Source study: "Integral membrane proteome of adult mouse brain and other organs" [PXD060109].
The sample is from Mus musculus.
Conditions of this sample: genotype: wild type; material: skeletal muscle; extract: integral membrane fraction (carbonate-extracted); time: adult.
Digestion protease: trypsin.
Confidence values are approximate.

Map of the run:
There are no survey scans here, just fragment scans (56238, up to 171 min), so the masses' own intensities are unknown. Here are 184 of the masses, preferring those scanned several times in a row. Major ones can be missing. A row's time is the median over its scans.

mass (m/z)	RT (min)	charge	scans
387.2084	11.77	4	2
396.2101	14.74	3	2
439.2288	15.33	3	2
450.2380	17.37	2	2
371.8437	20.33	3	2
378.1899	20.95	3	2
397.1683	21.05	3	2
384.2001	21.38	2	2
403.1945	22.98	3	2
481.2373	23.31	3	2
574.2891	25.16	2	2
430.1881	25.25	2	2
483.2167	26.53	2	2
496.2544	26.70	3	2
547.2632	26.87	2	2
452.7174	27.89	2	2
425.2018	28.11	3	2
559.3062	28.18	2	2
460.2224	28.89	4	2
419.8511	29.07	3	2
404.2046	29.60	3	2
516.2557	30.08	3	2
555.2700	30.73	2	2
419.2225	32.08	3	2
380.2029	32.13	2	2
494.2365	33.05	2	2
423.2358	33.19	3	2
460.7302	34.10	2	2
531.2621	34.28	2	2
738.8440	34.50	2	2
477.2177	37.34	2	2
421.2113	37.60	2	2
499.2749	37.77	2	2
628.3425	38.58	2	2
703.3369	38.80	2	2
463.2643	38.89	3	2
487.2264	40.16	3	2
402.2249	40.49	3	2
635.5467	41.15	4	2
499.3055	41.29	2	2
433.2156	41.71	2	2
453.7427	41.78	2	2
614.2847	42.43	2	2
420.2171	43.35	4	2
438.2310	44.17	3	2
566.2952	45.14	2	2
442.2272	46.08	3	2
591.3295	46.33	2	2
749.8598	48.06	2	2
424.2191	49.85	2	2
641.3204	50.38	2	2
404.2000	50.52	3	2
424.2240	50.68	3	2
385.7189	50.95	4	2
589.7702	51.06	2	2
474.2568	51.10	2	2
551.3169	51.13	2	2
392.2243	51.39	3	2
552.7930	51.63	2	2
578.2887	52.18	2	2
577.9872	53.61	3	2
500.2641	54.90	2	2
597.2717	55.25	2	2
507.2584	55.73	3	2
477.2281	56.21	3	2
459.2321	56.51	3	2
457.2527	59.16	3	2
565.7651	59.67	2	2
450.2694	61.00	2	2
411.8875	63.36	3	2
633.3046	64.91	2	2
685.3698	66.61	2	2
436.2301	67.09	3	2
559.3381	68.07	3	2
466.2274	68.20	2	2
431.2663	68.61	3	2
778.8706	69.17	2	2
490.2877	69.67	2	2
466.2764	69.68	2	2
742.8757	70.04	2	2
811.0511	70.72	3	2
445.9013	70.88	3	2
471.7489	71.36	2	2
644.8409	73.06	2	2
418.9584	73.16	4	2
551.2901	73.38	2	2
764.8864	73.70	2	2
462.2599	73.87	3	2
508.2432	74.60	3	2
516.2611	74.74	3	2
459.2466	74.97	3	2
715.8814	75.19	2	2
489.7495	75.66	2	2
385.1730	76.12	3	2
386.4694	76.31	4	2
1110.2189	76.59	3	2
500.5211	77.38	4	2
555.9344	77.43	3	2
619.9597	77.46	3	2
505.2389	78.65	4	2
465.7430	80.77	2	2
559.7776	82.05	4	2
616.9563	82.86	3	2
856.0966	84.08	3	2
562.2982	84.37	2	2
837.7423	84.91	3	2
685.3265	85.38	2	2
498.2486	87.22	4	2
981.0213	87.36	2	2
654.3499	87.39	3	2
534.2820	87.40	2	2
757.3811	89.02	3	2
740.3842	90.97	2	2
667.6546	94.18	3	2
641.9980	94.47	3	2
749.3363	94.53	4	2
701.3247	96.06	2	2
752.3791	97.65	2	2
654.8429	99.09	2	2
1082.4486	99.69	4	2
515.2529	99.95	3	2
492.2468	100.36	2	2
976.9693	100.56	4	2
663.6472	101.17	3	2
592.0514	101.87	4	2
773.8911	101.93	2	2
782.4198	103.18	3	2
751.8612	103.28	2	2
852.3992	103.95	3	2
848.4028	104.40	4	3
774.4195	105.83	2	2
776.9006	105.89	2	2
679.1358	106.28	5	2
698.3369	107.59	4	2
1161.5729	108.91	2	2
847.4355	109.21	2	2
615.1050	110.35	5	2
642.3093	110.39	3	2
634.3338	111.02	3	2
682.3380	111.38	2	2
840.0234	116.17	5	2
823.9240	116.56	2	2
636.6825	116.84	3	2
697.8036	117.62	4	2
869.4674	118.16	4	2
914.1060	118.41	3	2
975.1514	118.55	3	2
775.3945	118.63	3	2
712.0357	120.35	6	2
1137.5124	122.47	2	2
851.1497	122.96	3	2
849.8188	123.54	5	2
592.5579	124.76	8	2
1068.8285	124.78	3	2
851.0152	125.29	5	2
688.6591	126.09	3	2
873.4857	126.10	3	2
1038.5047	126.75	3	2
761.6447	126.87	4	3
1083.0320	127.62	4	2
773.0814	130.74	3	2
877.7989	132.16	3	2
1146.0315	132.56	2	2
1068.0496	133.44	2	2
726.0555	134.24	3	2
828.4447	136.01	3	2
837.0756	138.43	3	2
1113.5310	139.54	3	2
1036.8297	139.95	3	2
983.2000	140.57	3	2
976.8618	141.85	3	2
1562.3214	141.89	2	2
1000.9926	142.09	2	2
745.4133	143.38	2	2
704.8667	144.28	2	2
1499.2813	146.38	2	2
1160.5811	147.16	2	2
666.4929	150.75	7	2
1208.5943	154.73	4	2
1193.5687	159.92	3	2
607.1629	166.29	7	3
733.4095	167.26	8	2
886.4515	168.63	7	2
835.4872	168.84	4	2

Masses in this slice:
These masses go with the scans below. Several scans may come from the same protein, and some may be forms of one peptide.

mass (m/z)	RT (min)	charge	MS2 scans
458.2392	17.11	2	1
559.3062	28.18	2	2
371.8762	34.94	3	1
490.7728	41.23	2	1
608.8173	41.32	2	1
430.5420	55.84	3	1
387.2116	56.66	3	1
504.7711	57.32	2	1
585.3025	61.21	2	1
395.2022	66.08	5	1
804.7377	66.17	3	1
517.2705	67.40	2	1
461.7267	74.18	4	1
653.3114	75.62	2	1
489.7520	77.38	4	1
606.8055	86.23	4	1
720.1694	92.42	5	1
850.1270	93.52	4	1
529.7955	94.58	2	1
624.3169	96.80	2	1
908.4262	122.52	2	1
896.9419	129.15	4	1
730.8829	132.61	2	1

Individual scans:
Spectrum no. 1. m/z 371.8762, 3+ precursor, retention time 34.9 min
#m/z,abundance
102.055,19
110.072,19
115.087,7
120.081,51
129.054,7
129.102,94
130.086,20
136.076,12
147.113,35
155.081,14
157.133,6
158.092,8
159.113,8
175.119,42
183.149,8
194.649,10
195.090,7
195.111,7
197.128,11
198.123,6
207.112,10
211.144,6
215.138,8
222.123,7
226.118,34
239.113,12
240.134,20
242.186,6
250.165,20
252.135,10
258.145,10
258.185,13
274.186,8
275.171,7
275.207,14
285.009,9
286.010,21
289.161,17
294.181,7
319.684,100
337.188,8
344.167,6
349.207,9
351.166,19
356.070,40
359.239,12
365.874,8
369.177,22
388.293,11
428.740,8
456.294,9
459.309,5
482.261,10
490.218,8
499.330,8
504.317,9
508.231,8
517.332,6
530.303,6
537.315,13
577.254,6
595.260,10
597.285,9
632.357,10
Peak identities:
147.113  y1
275.207  y2
388.293  y3
194.649  y3^2+
517.332  y4
632.357  y5
428.740  y7^2+
258.145  b2
369.177  b3
482.261  b4
597.285  b5
129.102  y1-H2O
130.086  y1-NH3
258.185  y2-NH3
499.330  y4-H2O
250.165  y4-H2O^2+
240.134  b2-H2O
351.166  b3-H2O
102.055  a1
365.874  prec-H2O^3+
Matches:
  EKE[Dehydrated]LDELKK | moderate, 75%
  E[Dehydrated]KELDELKK | very low, 10%
Protein: Sodium/potassium-transporting ATPase subunit alpha-2 (Atp1a2, Q6PIE5)

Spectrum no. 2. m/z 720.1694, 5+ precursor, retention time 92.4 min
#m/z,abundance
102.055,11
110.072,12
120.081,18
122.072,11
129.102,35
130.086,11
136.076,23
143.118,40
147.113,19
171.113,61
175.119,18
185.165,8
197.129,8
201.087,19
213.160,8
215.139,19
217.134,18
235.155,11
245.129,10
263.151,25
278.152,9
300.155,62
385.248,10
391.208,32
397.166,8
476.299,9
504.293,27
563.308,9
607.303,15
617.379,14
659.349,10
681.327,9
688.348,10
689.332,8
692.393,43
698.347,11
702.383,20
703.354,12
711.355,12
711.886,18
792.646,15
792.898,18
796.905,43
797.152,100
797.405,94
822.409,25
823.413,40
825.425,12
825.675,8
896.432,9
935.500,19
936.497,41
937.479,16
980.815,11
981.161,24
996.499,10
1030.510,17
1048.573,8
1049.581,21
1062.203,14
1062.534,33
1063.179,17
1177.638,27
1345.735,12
Peak identities:
147.113  y1
278.152  y2
563.308  y10^2+
896.432  y15^2+
996.499  y17^2+
980.815  y25^3+
1062.203  y27^3+
171.113  b2
300.155  b3
129.102  y1-H2O
130.086  y1-NH3
143.118  a2
102.055  immonium E
110.072  immonium H
120.081  immonium F
136.076  immonium Y
1062.534  y27^3+ isotope
Matches:
  VAEIPFNSTNKYQLSIHEREDSPQSHVLVMK | high, 90%
Protein: Sodium/potassium-transporting ATPase subunit alpha-2 (Atp1a2, Q6PIE5)

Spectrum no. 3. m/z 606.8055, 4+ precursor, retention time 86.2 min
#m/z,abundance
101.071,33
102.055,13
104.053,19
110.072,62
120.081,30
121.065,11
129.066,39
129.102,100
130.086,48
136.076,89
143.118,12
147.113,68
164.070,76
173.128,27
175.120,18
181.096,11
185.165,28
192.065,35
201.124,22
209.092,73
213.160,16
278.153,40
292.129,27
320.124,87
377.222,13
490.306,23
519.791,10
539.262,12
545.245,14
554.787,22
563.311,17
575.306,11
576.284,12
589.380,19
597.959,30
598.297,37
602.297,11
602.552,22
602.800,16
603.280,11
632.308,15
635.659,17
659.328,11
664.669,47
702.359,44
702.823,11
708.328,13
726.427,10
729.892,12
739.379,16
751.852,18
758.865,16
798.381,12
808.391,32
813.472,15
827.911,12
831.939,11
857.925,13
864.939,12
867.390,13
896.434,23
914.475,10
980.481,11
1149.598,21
Compared with scan 2, the neutral mass is about 1172.62 Da lighter. Recurring here: scan 2's y1, y2, y10^2+ and y15^2+.
Peak identities:
147.113  y1
278.153  y2
377.222  y3
490.306  y4
589.380  y5
726.427  y6
813.472  y7
519.791  y9^2+
563.311  y10^2+
827.911  y14^2+
896.434  y15^2+
597.959  y15^3+
635.659  y16^3+
664.669  y17^3+
702.359  y18^3+
192.065  b1
320.124  b2
129.102  y1-H2O
130.086  y1-NH3
554.787  y10-NH3^2+
164.070  a1
292.129  a2
602.297  prec-H2O^4+
602.552  prec-NH3^4+
173.128  int(LS-CO)
185.165  int(VL-CO)
201.124  int(LS)
213.160  int(VL)
101.071  immonium Q
102.055  immonium E
104.053  immonium M
110.072  immonium H
136.076  immonium Y
598.297  y15^3+ isotope
602.800  prec-NH3^4+ isotope
Matches:
  [Formyl]-YQLSIHEREDSPQSHVLVMK | high, 85%
Protein: Sodium/potassium-transporting ATPase subunit alpha-2 (Atp1a2, Q6PIE5)

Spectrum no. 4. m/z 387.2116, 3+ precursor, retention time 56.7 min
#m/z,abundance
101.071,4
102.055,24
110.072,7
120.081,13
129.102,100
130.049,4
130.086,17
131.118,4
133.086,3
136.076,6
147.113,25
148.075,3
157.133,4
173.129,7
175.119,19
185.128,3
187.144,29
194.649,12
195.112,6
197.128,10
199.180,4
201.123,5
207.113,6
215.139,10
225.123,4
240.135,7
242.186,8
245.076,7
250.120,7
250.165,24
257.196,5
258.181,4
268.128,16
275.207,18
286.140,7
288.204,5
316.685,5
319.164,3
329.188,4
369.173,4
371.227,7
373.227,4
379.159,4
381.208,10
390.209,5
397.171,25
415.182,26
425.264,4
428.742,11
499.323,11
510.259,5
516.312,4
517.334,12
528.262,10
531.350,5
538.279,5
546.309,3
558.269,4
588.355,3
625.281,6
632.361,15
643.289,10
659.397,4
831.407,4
Peak identities:
147.113  y1
275.207  y2
194.649  y3^2+
517.334  y4
632.361  y5
316.685  y5^2+
373.227  y6^2+
286.140  b2
415.182  b3
528.262  b4
643.289  b5
129.102  y1-H2O
130.086  y1-NH3
257.196  y2-H2O
258.181  y2-NH3
499.323  y4-H2O
250.165  y4-H2O^2+
428.742  y7-H2O^2+
268.128  b2-H2O
397.171  b3-H2O
510.259  b4-H2O
625.281  b5-H2O
130.049  a1
381.208  prec-H2O^3+
242.186  int(LK)
245.076  int(DE)
371.227  int(KEL)
102.055  immonium E
Matches:
  [Formyl]-EKELDELKK | high, 85%
Protein: Sodium/potassium-transporting ATPase subunit alpha-2 (Atp1a2, Q6PIE5)

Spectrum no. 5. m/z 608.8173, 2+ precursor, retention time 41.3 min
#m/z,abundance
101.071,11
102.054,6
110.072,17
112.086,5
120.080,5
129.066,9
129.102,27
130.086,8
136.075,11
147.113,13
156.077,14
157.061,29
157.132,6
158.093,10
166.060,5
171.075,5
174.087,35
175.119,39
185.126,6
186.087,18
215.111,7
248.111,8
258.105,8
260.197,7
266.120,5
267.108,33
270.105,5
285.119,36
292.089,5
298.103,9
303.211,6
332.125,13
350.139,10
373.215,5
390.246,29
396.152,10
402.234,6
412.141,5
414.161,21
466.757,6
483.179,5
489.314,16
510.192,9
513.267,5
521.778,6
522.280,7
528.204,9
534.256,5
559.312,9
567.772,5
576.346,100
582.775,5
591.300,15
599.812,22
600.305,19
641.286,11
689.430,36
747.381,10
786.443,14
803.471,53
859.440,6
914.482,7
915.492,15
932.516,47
Peak identities:
175.119  y1
303.211  y2
390.246  y3
489.314  y4
576.346  y5
689.430  y6
803.471  y7
402.234  y7^2+
932.516  y8
466.757  y8^2+
157.061  b2
285.119  b3
414.161  b4
528.204  b5
641.286  b6
158.093  y1-NH3
373.215  y3-NH3
786.443  y7-NH3
915.492  y8-NH3
521.778  y9-H2O^2+
522.280  y9-NH3^2+
267.108  b3-H2O
396.152  b4-H2O
510.192  b5-H2O
129.066  a2
599.812  prec-H2O^2+
600.305  prec-NH3^2+
186.087  int(GQ)
101.071  immonium Q
102.054  immonium E
112.086  immonium R-NH3
Matches:
  [Formyl]-AGQENISVSKR | high, 85%
Protein: Sodium/potassium-transporting ATPase subunit alpha-2 (Atp1a2, Q6PIE5)

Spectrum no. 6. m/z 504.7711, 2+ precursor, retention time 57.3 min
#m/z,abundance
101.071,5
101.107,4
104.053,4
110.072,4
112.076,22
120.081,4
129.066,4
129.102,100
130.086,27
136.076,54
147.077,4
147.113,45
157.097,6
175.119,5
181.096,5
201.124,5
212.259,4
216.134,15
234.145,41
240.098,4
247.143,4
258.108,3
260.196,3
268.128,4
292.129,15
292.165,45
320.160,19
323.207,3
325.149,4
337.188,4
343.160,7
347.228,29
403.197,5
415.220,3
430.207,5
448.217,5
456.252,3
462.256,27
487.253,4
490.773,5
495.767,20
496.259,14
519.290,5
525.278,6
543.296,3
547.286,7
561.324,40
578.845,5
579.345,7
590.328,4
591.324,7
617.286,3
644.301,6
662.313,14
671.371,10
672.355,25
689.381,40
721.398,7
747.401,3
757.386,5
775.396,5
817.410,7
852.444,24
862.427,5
Peak identities:
147.113  y1
234.145  y2
347.228  y3
462.256  y4
561.324  y5
689.381  y6
852.444  y7
157.097  b1
320.160  b2
448.217  b3
547.286  b4
662.313  b5
775.396  b6
862.427  b7
130.086  y1-NH3
216.134  y2-H2O
671.371  y6-H2O
672.355  y6-NH3
430.207  b3-H2O
644.301  b5-H2O
757.386  b6-H2O
129.102  a1
292.165  a2
519.290  a4
747.401  a6
495.767  prec-H2O^2+
496.259  prec-NH3^2+
201.124  int(LS)
292.129  int(YQ)
343.160  int(QVD)
415.220  int(VDLS)
101.071  immonium Q
101.107  immonium K
136.076  immonium Y
Matches:
  [Formyl]-KYQVDLSK | high, 85%
Protein: Sodium/potassium-transporting ATPase subunit alpha-2 (Atp1a2, Q6PIE5)

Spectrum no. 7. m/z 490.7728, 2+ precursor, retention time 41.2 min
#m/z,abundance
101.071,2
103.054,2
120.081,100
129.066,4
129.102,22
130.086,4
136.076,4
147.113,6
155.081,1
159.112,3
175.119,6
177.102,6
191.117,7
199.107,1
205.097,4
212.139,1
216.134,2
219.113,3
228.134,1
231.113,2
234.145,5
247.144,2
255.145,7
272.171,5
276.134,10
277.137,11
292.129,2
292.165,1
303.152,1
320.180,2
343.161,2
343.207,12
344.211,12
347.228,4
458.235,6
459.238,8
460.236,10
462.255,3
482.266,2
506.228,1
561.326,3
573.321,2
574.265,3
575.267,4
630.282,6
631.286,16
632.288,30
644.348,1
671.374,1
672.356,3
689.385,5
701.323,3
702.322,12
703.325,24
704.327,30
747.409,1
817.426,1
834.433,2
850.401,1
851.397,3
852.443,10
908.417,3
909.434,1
Against scan 6, this peptide measures about 28.00 Da lighter. The peaks in common include scan 6's y1, y2, y3, y4, y5, y6 and y7. Shifted by that mass: that scan's b2 to 292.165, b6 to 747.409, b7 to 834.433.
Peak identities:
147.113  y1
234.145  y2
347.228  y3
462.255  y4
561.326  y5
689.385  y6
852.443  y7
292.165  b2
747.409  b6
834.433  b7
129.102  y1-H2O
130.086  y1-NH3
216.134  y2-H2O
671.374  y6-H2O
672.356  y6-NH3
482.266  prec-NH3^2+
101.071  immonium Q
136.076  immonium Y
Matches:
  KYQVDLSK | high, 90%
Protein: Sodium/potassium-transporting ATPase subunit alpha-2 (Atp1a2, Q6PIE5)

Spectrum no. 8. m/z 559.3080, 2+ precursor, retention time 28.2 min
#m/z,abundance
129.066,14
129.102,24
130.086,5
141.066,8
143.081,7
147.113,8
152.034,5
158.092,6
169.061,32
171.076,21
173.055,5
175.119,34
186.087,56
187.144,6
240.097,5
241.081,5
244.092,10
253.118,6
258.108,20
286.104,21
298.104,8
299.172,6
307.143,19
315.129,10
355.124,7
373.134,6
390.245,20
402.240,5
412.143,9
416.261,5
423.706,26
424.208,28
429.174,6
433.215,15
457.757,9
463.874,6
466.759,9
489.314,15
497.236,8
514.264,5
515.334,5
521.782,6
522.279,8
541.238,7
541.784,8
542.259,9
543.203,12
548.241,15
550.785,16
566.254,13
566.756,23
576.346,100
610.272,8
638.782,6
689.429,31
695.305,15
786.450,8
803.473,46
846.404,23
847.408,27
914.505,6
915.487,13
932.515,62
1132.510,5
Against scan 5, this peptide measures about 99.02 Da lighter. Recurring here: scan 5's y3, y4, y5, y6, y7, y7^2+, y8 and y8^2+. Moved by the same mass: scan 5's b5 to 429.174 (b4 here), b6 to 542.259 (b5 here).
Peak identities:
175.119  y1
390.245  y3
489.314  y4
576.346  y5
689.429  y6
803.473  y7
402.240  y7^2+
932.515  y8
466.759  y8^2+
186.087  b2
315.129  b3
429.174  b4
542.259  b5
786.450  y7-NH3
914.505  y8-H2O
915.487  y8-NH3
457.757  y8-H2O^2+
521.782  y9-H2O^2+
522.279  y9-NH3^2+
169.061  b2-NH3
298.104  b3-NH3
412.143  b4-NH3
158.092  a2
514.264  a5
550.785  prec-NH3^2+
240.097  int(QE-H2O)
244.092  int(EN)
258.108  int(QE)
Matches:
  GQENISVSKR | high, 90%
Protein: Sodium/potassium-transporting ATPase subunit alpha-2 (Atp1a2, Q6PIE5)

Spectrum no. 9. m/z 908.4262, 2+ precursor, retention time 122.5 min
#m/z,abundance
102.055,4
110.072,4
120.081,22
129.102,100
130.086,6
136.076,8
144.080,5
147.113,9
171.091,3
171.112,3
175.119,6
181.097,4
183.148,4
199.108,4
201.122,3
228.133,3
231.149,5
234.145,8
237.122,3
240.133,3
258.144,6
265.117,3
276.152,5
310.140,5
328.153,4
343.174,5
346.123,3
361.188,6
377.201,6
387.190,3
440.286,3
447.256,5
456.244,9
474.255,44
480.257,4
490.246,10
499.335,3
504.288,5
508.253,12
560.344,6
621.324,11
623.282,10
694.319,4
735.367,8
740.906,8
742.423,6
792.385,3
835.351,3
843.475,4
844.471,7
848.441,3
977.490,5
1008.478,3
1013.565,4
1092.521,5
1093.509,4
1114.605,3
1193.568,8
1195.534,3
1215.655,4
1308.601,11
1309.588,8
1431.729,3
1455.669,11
Peak identities:
147.113  y1
276.152  y2
377.201  y3
474.255  y4
621.324  y5
735.367  y6
848.441  y7
977.490  y8
1092.521  y9
1193.568  y10
1308.601  y11
1455.669  y12
792.385  y13^2+
361.188  b3
508.253  b4
623.282  b5
1195.534  b10
129.102  y1-H2O
130.086  y1-NH3
258.144  y2-H2O
456.244  y4-H2O
343.174  b3-H2O
490.246  b4-H2O
480.257  a4
171.112  int(PT-CO)
181.097  int(PT-H2O)
199.108  int(PT)
228.133  int(LN)
346.123  int(TDE)
102.055  immonium E
120.081  immonium F
Matches:
  [Formyl]-GFKFDTDELNFPTEK | high, 85%
Protein: Sodium/potassium-transporting ATPase subunit alpha-2 (Atp1a2, Q6PIE5)

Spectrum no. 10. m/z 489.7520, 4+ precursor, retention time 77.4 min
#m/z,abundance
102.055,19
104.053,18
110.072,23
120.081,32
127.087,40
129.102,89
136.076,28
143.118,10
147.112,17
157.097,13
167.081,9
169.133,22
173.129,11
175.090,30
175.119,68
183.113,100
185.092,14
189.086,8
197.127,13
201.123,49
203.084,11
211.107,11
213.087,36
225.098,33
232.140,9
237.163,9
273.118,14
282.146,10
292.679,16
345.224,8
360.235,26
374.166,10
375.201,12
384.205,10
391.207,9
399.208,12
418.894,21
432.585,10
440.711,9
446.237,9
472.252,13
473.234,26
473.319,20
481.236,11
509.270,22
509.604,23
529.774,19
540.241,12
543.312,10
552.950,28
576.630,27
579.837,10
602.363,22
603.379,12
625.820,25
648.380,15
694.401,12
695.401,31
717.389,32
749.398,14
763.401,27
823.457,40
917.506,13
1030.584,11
Peak identities:
147.112  y1
360.235  y3
473.319  y4
237.163  y4^2+
602.363  y5
717.389  y6
917.506  y8
1030.584  y9
648.380  y11^2+
432.585  y11^3+
763.401  y13^2+
509.270  y13^3+
552.950  y14^3+
576.630  y15^3+
129.102  y1-H2O
292.679  y5-H2O^2+
211.107  b2-H2O
282.146  b3-H2O
102.055  a1
201.123  a2
104.053  immonium M
110.072  immonium H
509.604  y13^3+ isotope
Matches:
  EVAMDDHKLSLDELGRK | very high, 99%
Protein: Sodium/potassium-transporting ATPase subunit alpha-2 (Atp1a2, Q6PIE5)

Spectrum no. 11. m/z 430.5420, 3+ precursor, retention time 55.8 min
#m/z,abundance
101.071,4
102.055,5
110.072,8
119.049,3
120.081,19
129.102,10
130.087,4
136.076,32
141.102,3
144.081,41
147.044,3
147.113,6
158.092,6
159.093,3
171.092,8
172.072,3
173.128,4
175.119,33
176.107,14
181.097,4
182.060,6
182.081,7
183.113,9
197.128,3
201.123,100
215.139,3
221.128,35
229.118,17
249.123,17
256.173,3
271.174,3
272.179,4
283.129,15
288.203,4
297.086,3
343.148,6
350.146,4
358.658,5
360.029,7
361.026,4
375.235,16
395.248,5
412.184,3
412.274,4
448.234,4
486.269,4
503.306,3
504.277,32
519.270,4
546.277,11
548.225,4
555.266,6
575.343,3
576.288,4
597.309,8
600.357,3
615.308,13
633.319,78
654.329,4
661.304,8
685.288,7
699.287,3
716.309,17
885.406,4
Peak identities:
548.225  y4
685.288  y5
343.148  y5^2+
885.406  y7
555.266  y9-NH3^2+
101.071  immonium Q
102.055  immonium E
110.072  immonium H
136.076  immonium Y
Matches:
  YQLSIHERED | very low, 25%
Protein: Sodium/potassium-transporting ATPase subunit alpha-2 (Atp1a2, Q6PIE5), if the peptide is right

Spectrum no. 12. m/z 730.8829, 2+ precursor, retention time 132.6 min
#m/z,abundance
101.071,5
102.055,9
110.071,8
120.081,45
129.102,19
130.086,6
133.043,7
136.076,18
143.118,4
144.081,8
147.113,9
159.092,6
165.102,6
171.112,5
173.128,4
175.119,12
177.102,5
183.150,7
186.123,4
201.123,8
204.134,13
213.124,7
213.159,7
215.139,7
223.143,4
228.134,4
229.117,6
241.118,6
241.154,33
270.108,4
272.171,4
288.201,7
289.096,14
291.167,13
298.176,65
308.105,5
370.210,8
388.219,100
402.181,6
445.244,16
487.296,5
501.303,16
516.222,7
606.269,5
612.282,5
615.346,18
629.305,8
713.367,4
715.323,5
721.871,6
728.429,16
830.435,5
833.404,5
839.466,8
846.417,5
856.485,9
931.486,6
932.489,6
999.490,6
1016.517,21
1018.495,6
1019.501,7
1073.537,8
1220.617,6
Peak identities:
147.113  y1
204.134  y2
291.167  y3
388.219  y4
501.303  y5
615.346  y6
728.429  y7
856.485  y8
1016.517  y9
1220.617  y11
241.154  b2
298.176  b3
445.244  b4
846.417  b7
1073.537  b9
129.102  y1-H2O
130.086  y1-NH3
186.123  y2-H2O
370.210  y4-H2O
839.466  y8-NH3
999.490  y9-NH3
223.143  b2-H2O
715.323  b6-H2O
213.159  a2
721.871  prec-H2O^2+
143.118  int(LG-CO)
171.112  int(LG)
228.134  int(LN)
289.096  int(C[Carbamidomethyl]Q)
308.105  int(FC[Carbamidomethyl])
402.181  int(C[Carbamidomethyl]QL)
516.222  int(C[Carbamidomethyl]QLN)
101.071  immonium Q
120.081  immonium F
133.043  immonium C(cam)
Matches:
  [Formyl]-VLGFC[Carbamidomethyl]QLNLPSGK | high, 90%
Protein: Sodium/potassium-transporting ATPase subunit alpha-2 (Atp1a2, Q6PIE5)

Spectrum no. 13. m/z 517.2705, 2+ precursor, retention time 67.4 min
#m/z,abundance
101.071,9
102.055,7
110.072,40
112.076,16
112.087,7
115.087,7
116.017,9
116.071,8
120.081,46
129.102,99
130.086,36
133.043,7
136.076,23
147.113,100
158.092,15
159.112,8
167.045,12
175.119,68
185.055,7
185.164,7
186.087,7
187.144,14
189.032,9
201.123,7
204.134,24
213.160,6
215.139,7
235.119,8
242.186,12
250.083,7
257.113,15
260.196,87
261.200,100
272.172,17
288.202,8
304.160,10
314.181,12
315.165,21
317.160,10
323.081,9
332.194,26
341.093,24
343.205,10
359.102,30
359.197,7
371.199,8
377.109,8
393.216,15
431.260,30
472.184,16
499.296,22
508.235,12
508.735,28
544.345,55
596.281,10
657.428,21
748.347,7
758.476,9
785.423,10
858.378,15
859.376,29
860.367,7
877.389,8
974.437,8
Peak identities:
147.113  y1
204.134  y2
332.194  y3
431.260  y4
544.345  y5
657.428  y6
758.476  y7
189.032  b1
377.109  b3
129.102  y1-H2O
130.086  y1-NH3
314.181  y3-H2O
315.165  y3-NH3
359.102  b3-H2O
472.184  b4-H2O
101.071  immonium Q
133.043  immonium C(cam)
Matches:
  [Formyl]-C[Carbamidomethyl]STILVQGK | high, 85%
Protein: Sodium/potassium-transporting ATPase subunit alpha-2 (Atp1a2, Q6PIE5)

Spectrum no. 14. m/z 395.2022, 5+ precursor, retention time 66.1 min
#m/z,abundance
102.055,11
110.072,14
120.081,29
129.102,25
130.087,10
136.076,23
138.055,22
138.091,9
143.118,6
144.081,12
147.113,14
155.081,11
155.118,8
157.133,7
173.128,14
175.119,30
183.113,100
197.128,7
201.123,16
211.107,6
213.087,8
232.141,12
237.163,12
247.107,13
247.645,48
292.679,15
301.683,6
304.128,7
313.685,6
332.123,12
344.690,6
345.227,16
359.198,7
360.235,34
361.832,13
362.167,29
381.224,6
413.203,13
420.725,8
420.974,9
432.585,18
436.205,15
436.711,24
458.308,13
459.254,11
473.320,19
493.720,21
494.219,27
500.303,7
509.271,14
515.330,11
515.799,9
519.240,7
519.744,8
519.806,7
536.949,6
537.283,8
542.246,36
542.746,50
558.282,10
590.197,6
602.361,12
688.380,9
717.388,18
Against scan 10, this peptide measures about 16.00 Da heavier. Shared peaks include that scan's y1, y3, y4, y4^2+, y5, y6, y11^3+ and y13^3+. Shifted by that mass, divided by the ion's charge: that scan's y14^3+ to 558.282.
Peak identities:
147.113  y1
360.235  y3
473.320  y4
237.163  y4^2+
602.361  y5
301.683  y5^2+
717.388  y6
359.198  y6^2+
459.254  y8^2+
515.799  y9^2+
432.585  y11^3+
509.271  y13^3+
558.282  y14^3+
129.102  y1-H2O
130.087  y1-NH3
292.679  y5-H2O^2+
211.107  b2-H2O
519.240  b9-H2O^2+
102.055  a1
201.123  a2
110.072  immonium H
519.744  b9-H2O^2+ isotope
Matches:
  EVAM[Oxidation]DDHKLSLDELGRK | very high, 99%
Protein: Sodium/potassium-transporting ATPase subunit alpha-2 (Atp1a2, Q6PIE5)

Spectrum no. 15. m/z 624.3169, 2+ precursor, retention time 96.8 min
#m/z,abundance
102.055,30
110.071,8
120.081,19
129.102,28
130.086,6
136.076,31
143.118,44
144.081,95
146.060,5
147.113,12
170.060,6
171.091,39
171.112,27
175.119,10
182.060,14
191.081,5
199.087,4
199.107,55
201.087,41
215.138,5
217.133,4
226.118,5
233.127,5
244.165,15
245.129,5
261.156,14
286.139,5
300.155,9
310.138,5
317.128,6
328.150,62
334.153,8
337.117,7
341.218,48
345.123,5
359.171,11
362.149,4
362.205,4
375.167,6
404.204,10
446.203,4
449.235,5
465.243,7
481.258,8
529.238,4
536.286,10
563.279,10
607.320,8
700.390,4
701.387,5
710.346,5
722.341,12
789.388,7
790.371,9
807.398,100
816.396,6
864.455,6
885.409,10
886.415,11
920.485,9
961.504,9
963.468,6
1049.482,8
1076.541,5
Peak identities:
147.113  y1
261.156  y2
362.205  y3
449.235  y4
563.279  y5
710.346  y6
807.398  y7
404.204  y7^2+
920.485  y8
199.107  b2
328.150  b3
129.102  y1-H2O
130.086  y1-NH3
789.388  y7-H2O
790.371  y7-NH3
310.138  b3-H2O
171.112  a2
300.155  a3
359.171  int(PFN)
446.203  int(PFNS)
102.055  immonium E
120.081  immonium F
Matches:
  [Formyl]-VAEIPFNSTNK | moderate, 80%
Protein: Sodium/potassium-transporting ATPase subunit alpha-2 (Atp1a2, Q6PIE5) (or a close relative), if the peptide is right

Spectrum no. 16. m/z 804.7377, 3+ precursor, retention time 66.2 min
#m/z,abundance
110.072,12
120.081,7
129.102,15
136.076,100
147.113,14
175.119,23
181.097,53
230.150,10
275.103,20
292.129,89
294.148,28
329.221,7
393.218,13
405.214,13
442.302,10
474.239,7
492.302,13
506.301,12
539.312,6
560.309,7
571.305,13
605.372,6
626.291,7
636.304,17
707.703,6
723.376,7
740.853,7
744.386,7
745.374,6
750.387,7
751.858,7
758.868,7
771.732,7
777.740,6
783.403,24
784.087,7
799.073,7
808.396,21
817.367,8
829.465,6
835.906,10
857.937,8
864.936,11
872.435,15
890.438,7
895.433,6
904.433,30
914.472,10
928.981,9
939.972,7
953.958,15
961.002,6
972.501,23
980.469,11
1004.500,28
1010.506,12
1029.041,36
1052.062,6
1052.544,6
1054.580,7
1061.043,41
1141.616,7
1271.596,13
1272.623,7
Peak identities:
147.113  y1
294.148  y2
393.218  y3
506.301  y4
605.372  y5
829.465  y7
1054.580  y9
1141.616  y10
571.305  y10^2+
961.002  y16^2+
1004.500  y17^2+
1061.043  y18^2+
707.703  y18^3+
750.387  y19^3+
292.129  b2
405.214  b3
1271.596  b10
636.304  b10^2+
835.906  b14^2+
904.433  b15^2+
953.958  b16^2+
1010.506  b17^2+
129.102  y1-H2O
230.150  y2-CH4SO
329.221  y3-CH4SO
442.302  y4-CH4SO
928.981  y16-CH4SO^2+
972.501  y17-CH4SO^2+
1029.041  y18-CH4SO^2+
1052.544  y18-NH3^2+
275.103  b2-NH3
474.239  b4-H2O
895.433  b15-H2O^2+
783.403  prec-CH4SO^3+
799.073  prec-NH3^3+
110.072  immonium H
136.076  immonium Y
Matches:
  YQLSIHEREDSPQSHVLVM[Oxidation]K | very high, 99%
Protein: Sodium/potassium-transporting ATPase subunit alpha-2 (Atp1a2, Q6PIE5)

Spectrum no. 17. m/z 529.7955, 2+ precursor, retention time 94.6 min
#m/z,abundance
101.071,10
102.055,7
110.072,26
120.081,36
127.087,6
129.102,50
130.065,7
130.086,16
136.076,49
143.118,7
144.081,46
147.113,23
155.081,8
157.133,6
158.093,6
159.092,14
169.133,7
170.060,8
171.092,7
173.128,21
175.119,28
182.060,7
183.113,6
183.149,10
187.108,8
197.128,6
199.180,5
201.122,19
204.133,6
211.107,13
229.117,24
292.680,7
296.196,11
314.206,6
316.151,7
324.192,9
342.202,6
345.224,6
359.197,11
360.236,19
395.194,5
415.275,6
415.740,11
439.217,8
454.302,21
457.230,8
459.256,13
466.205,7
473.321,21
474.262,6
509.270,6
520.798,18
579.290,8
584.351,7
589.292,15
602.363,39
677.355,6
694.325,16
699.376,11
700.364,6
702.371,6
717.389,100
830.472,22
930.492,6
Against scan 10, this peptide measures about 897.40 Da lighter. The peaks in common include scan 10's y1, y3, y4, y5 and y6.
Peak identities:
147.113  y1
360.236  y3
473.321  y4
602.363  y5
717.389  y6
359.197  y6^2+
830.472  y7
415.740  y7^2+
459.256  y8^2+
229.117  b2
342.202  b3
457.230  b4
129.102  y1-H2O
130.086  y1-NH3
584.351  y5-H2O
292.680  y5-H2O^2+
699.376  y6-H2O
700.364  y6-NH3
211.107  b2-H2O
324.192  b3-H2O
439.217  b4-H2O
201.122  a2
314.206  a3
316.151  int(SLD)
102.055  immonium E
Matches:
  [Formyl]-LSLDELGRK | high, 90%
Protein: Sodium/potassium-transporting ATPase subunit alpha-2 (Atp1a2, Q6PIE5)

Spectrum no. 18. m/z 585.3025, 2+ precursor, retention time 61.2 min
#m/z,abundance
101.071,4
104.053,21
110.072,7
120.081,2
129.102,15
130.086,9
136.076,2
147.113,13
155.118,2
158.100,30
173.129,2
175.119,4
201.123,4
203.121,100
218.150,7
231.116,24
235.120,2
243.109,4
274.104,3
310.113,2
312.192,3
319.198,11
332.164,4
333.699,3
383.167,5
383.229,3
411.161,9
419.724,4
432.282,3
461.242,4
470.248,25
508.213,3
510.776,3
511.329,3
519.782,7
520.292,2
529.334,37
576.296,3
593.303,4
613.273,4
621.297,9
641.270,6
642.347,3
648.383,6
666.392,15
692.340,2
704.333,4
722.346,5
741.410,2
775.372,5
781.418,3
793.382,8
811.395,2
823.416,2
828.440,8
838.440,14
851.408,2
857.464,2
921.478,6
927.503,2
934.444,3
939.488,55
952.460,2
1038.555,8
Peak identities:
147.113  y1
218.150  y2
319.198  y3
432.282  y4
529.334  y5
666.392  y6
333.699  y6^2+
781.418  y7
838.440  y8
419.724  y8^2+
939.488  y9
470.248  y9^2+
1038.555  y10
519.782  y10^2+
231.116  b2
332.164  b3
641.270  b6
851.408  b8
952.460  b9
129.102  y1-H2O
130.086  y1-NH3
201.123  y2-NH3
511.329  y5-H2O
648.383  y6-H2O
921.478  y9-H2O
461.242  y9-H2O^2+
510.776  y10-H2O^2+
934.444  b9-H2O
203.121  a2
613.273  a6
823.416  a8
576.296  prec-H2O^2+
235.120  int(HP)
274.104  int(TGD)
310.113  int(GDH)
312.192  int(PIT)
383.229  int(PITA)
411.161  int(TGDH)
104.053  immonium M
110.072  immonium H
Matches:
  MVTGDHPITAK | very high, 99%
Protein: Sodium/potassium-transporting ATPase subunit alpha-2 (Atp1a2, Q6PIE5) (or a close relative)

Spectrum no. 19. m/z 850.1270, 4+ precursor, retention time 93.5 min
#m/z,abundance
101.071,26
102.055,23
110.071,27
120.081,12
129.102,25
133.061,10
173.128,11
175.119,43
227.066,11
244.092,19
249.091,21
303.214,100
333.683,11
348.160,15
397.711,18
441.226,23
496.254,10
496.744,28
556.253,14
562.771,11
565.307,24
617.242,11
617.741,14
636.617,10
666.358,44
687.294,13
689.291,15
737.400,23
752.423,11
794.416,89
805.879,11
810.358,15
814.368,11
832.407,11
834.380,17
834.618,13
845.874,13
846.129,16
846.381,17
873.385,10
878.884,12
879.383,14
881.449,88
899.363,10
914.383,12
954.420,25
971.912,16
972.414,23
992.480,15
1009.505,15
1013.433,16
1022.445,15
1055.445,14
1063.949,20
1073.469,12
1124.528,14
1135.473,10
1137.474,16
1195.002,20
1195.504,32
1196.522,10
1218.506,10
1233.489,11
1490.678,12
Peak identities:
175.119  y1
303.214  y2
565.307  y4
666.358  y5
333.683  y5^2+
737.400  y6
794.416  y7
397.711  y7^2+
881.449  y8
441.226  y8^2+
1009.505  y9
1124.528  y10
562.771  y10^2+
954.420  y17^2+
636.617  y17^3+
249.091  b2
348.160  b3
556.253  b5
687.294  b6
873.385  b7
1135.473  b9
689.291  b11^2+
1490.678  b12
814.368  b13^2+
878.884  b14^2+
971.912  b16^2+
1022.445  b17^2+
1137.474  b19^2+
1195.002  b20^2+
992.480  y9-NH3
496.254  y9-H2O^2+
496.744  y9-NH3^2+
1013.433  b17-H2O^2+
1063.949  b18-H2O^2+
845.874  prec-NH3^4+
244.092  int(DQ)
101.071  immonium Q
102.055  immonium E
110.071  immonium H
120.081  immonium F
846.129  prec-NH3^4+ isotope
846.381  prec-NH3^4+ 2nd isotope
879.383  b14^2+ isotope
972.414  b16^2+ isotope
1195.504  b20^2+ isotope
Matches:
  M[Oxidation]TVAHMWFDNQIHEADTTEDQSGATFDKR | very high, 99%
Protein: Sodium/potassium-transporting ATPase subunit alpha-2 (Atp1a2, Q6PIE5)

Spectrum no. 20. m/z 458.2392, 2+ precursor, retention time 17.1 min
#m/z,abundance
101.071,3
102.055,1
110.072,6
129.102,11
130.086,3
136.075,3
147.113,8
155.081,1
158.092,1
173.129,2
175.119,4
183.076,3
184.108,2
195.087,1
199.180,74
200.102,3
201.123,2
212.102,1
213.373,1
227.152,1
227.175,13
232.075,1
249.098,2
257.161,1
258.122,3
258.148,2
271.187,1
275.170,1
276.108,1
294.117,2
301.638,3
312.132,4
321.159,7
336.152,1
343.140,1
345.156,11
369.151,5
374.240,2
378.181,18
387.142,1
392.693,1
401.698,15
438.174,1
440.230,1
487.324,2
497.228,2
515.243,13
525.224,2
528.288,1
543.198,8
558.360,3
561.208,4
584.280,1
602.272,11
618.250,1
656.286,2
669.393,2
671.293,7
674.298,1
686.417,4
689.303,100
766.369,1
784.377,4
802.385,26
Peak identities:
147.113  y1
321.159  y2
378.181  y3
515.243  y4
258.122  y4^2+
602.272  y5
301.638  y5^2+
689.303  y6
345.156  y6^2+
802.385  y7
401.698  y7^2+
227.175  b2
129.102  y1-H2O
130.086  y1-NH3
497.228  y4-H2O
671.293  y6-H2O
336.152  y6-H2O^2+
784.377  y7-H2O
392.693  y7-H2O^2+
199.180  a2
173.129  int(IS-CO)
195.087  int(HG)
201.123  int(IS)
232.075  int(GC[Propionamide])
294.117  int(SSH-H2O)
312.132  int(SSH)
369.151  int(SSHG)
110.072  immonium H
Matches:
  IISSHGC[Propionamide]K | high, 90%
Protein: Sodium/potassium-transporting ATPase subunit alpha-2 (Atp1a2, Q6PIE5)

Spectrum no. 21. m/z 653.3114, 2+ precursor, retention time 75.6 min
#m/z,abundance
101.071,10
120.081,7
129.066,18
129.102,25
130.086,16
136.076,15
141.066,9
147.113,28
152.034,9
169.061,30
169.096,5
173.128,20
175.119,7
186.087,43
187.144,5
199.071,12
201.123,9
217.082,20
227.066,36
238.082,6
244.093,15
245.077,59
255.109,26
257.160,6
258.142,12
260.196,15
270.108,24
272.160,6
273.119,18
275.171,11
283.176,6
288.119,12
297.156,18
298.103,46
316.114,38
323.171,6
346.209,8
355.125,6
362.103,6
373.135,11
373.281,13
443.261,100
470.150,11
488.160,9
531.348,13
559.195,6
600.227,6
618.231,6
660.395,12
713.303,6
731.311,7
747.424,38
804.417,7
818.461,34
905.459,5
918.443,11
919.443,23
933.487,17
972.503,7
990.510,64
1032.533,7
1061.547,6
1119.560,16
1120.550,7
Peak identities:
147.113  y1
260.196  y2
373.281  y3
531.348  y5
660.395  y6
747.424  y7
818.461  y8
933.487  y9
990.510  y10
1061.547  y11
245.077  b2
316.114  b3
373.135  b4
488.160  b5
559.195  b6
129.102  y1-H2O
130.086  y1-NH3
972.503  y10-H2O
227.066  b2-H2O
298.103  b3-H2O
355.125  b4-H2O
470.150  b5-H2O
217.082  a2
288.119  a3
101.071  int(AG-CO)
129.066  int(AG)
244.093  int(AGD)
272.160  int(SAL)
Matches:
  [Formyl]-DTAGDASESALLK | moderate, 75%
  DT[Formyl]AGDASESALLK | very low, 10%
Protein: Sodium/potassium-transporting ATPase subunit alpha-2 (Atp1a2, Q6PIE5)

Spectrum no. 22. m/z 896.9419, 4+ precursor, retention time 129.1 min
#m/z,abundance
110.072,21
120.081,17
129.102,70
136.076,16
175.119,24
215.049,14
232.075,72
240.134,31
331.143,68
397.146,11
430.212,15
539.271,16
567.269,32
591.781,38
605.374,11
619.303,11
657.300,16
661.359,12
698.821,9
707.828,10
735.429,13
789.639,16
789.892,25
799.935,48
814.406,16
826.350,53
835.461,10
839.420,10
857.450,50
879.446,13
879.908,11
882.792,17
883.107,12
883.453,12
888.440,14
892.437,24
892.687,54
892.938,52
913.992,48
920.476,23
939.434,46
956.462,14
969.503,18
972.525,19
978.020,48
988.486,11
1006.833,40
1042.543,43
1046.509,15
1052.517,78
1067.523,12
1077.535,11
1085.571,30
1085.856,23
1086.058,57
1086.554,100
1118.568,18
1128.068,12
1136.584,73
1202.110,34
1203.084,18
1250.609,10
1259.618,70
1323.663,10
Peak identities:
175.119  y1
605.374  y5
835.461  y7
972.525  y8
799.935  y13^2+
857.450  y14^2+
913.992  y15^2+
978.020  y16^2+
1042.543  y17^2+
1086.058  y18^2+
1136.584  y19^2+
1202.110  y20^2+
1259.618  y21^2+
1323.663  y22^2+
920.476  y23^3+
1006.833  y26^3+
1052.517  y27^3+
814.406  y28^4+
1118.568  y29^3+
232.075  b2
331.143  b3
430.212  b4
567.269  b5
826.350  b8
939.434  b9
1067.523  b10
591.781  b11^2+
657.300  b12^2+
707.828  b13^2+
969.503  y16-NH3^2+
1077.535  y18-NH3^2+
1128.068  y19-NH3^2+
1250.609  y21-H2O^2+
698.821  b13-H2O^2+
539.271  a5
892.437  prec-H2O^4+
892.687  prec-NH3^4+
397.146  int(HGSD)
110.072  immonium H
120.081  immonium F
892.938  prec-NH3^4+ isotope
1086.554  y18^2+ isotope
Matches:
  AC[Carbamidomethyl]VVHGSDLKDMTSEQLDEILRDHTEIVFAR | very high, 99%
Protein: Sodium/potassium-transporting ATPase subunit alpha-2 (Atp1a2, Q6PIE5)

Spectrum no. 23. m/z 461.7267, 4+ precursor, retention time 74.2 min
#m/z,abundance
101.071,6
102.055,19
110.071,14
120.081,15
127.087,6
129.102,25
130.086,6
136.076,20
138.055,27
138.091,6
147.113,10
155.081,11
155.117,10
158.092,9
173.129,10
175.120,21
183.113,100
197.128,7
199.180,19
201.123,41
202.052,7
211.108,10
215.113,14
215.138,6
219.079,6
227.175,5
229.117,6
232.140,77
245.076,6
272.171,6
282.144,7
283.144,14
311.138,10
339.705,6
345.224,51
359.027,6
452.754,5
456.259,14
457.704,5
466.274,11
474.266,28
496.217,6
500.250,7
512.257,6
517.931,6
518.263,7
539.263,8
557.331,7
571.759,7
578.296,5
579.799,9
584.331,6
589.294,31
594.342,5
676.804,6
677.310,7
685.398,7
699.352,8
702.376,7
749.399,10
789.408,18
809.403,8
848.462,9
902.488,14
Against scan 14, this peptide measures about 128.10 Da lighter. Moved by the same mass: that scan's y3 to 232.140 (y2 here), y4 to 345.224 (y3 here), y5 to 474.266 (y4 here), y6 to 589.294 (y5 here).
Peak identities:
175.120  y1
232.140  y2
345.224  y3
474.266  y4
589.294  y5
702.376  y6
789.408  y7
902.488  y8
584.331  y10^2+
699.352  y12^2+
539.263  y14^3+
229.117  b2
571.759  b10^2+
158.092  y1-NH3
215.113  y2-NH3
456.259  y4-H2O
211.108  b2-H2O
282.144  b3-H2O
676.804  b12-H2O^2+
102.055  a1
201.123  a2
219.079  int(AM[Oxidation])
245.076  int(DE)
466.274  int(HKLS)
496.217  int(DDHK)
110.071  immonium H
677.310  b12-H2O^2+ isotope
Matches:
  EVAM[Oxidation]DDHKLSLDELGR | very high, 99%
Protein: Sodium/potassium-transporting ATPase subunit alpha-2 (Atp1a2, Q6PIE5)

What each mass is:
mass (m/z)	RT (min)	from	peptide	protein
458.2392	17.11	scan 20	IISSHGC[Propionamide]K	Atp1a2
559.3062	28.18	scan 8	GQENISVSKR	Atp1a2
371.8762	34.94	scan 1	EKE[Dehydrated]LDELKK (site uncertain)	Atp1a2
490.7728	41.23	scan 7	KYQVDLSK	Atp1a2
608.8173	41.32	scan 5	[Formyl]-AGQENISVSKR	Atp1a2
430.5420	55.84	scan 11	YQLSIHERED (only a guess)	Atp1a2, if the peptide is right
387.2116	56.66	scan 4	[Formyl]-EKELDELKK	Atp1a2
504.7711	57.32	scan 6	[Formyl]-KYQVDLSK	Atp1a2
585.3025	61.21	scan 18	MVTGDHPITAK	Atp1a2 (or a close relative)
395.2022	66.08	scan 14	EVAM[Oxidation]DDHKLSLDELGRK	Atp1a2
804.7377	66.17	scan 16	YQLSIHEREDSPQSHVLVM[Oxidation]K	Atp1a2
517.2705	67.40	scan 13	[Formyl]-C[Carbamidomethyl]STILVQGK	Atp1a2
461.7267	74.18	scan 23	EVAM[Oxidation]DDHKLSLDELGR	Atp1a2
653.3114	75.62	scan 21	[Formyl]-DTAGDASESALLK (site uncertain)	Atp1a2
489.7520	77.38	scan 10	EVAMDDHKLSLDELGRK	Atp1a2
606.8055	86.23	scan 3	[Formyl]-YQLSIHEREDSPQSHVLVMK	Atp1a2
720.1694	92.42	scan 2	VAEIPFNSTNKYQLSIHEREDSPQSHVLVMK	Atp1a2
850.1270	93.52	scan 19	M[Oxidation]TVAHMWFDNQIHEADTTEDQSGATFDKR	Atp1a2
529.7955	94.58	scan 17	[Formyl]-LSLDELGRK	Atp1a2
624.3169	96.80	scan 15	[Formyl]-VAEIPFNSTNK (uncertain)	Atp1a2 (or a close relative), if the peptide is right
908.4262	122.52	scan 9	[Formyl]-GFKFDTDELNFPTEK	Atp1a2
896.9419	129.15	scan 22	AC[Carbamidomethyl]VVHGSDLKDMTSEQLDEILRDHTEIVFAR	Atp1a2
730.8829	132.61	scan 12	[Formyl]-VLGFC[Carbamidomethyl]QLNLPSGK	Atp1a2

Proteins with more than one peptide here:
- Scans 1, 2, 3, 4, 5, 6, 7, 8, 9, 10, 12, 13, 14, 16, 17, 18, 19, 20, 21, 22 and 23: 17 peptides of Sodium/potassium-transporting ATPase subunit alpha-2 (Atp1a2, Q6PIE5). These scans cover residues 27-59, 203-210, 384-412, 433-456, 475-505, 515-523, 549-561, 565-579, 612-622 and 659-689 of its 1020 residues. 1 of the peptides could also come from a close relative. Scans 11 and 15 may belong here too.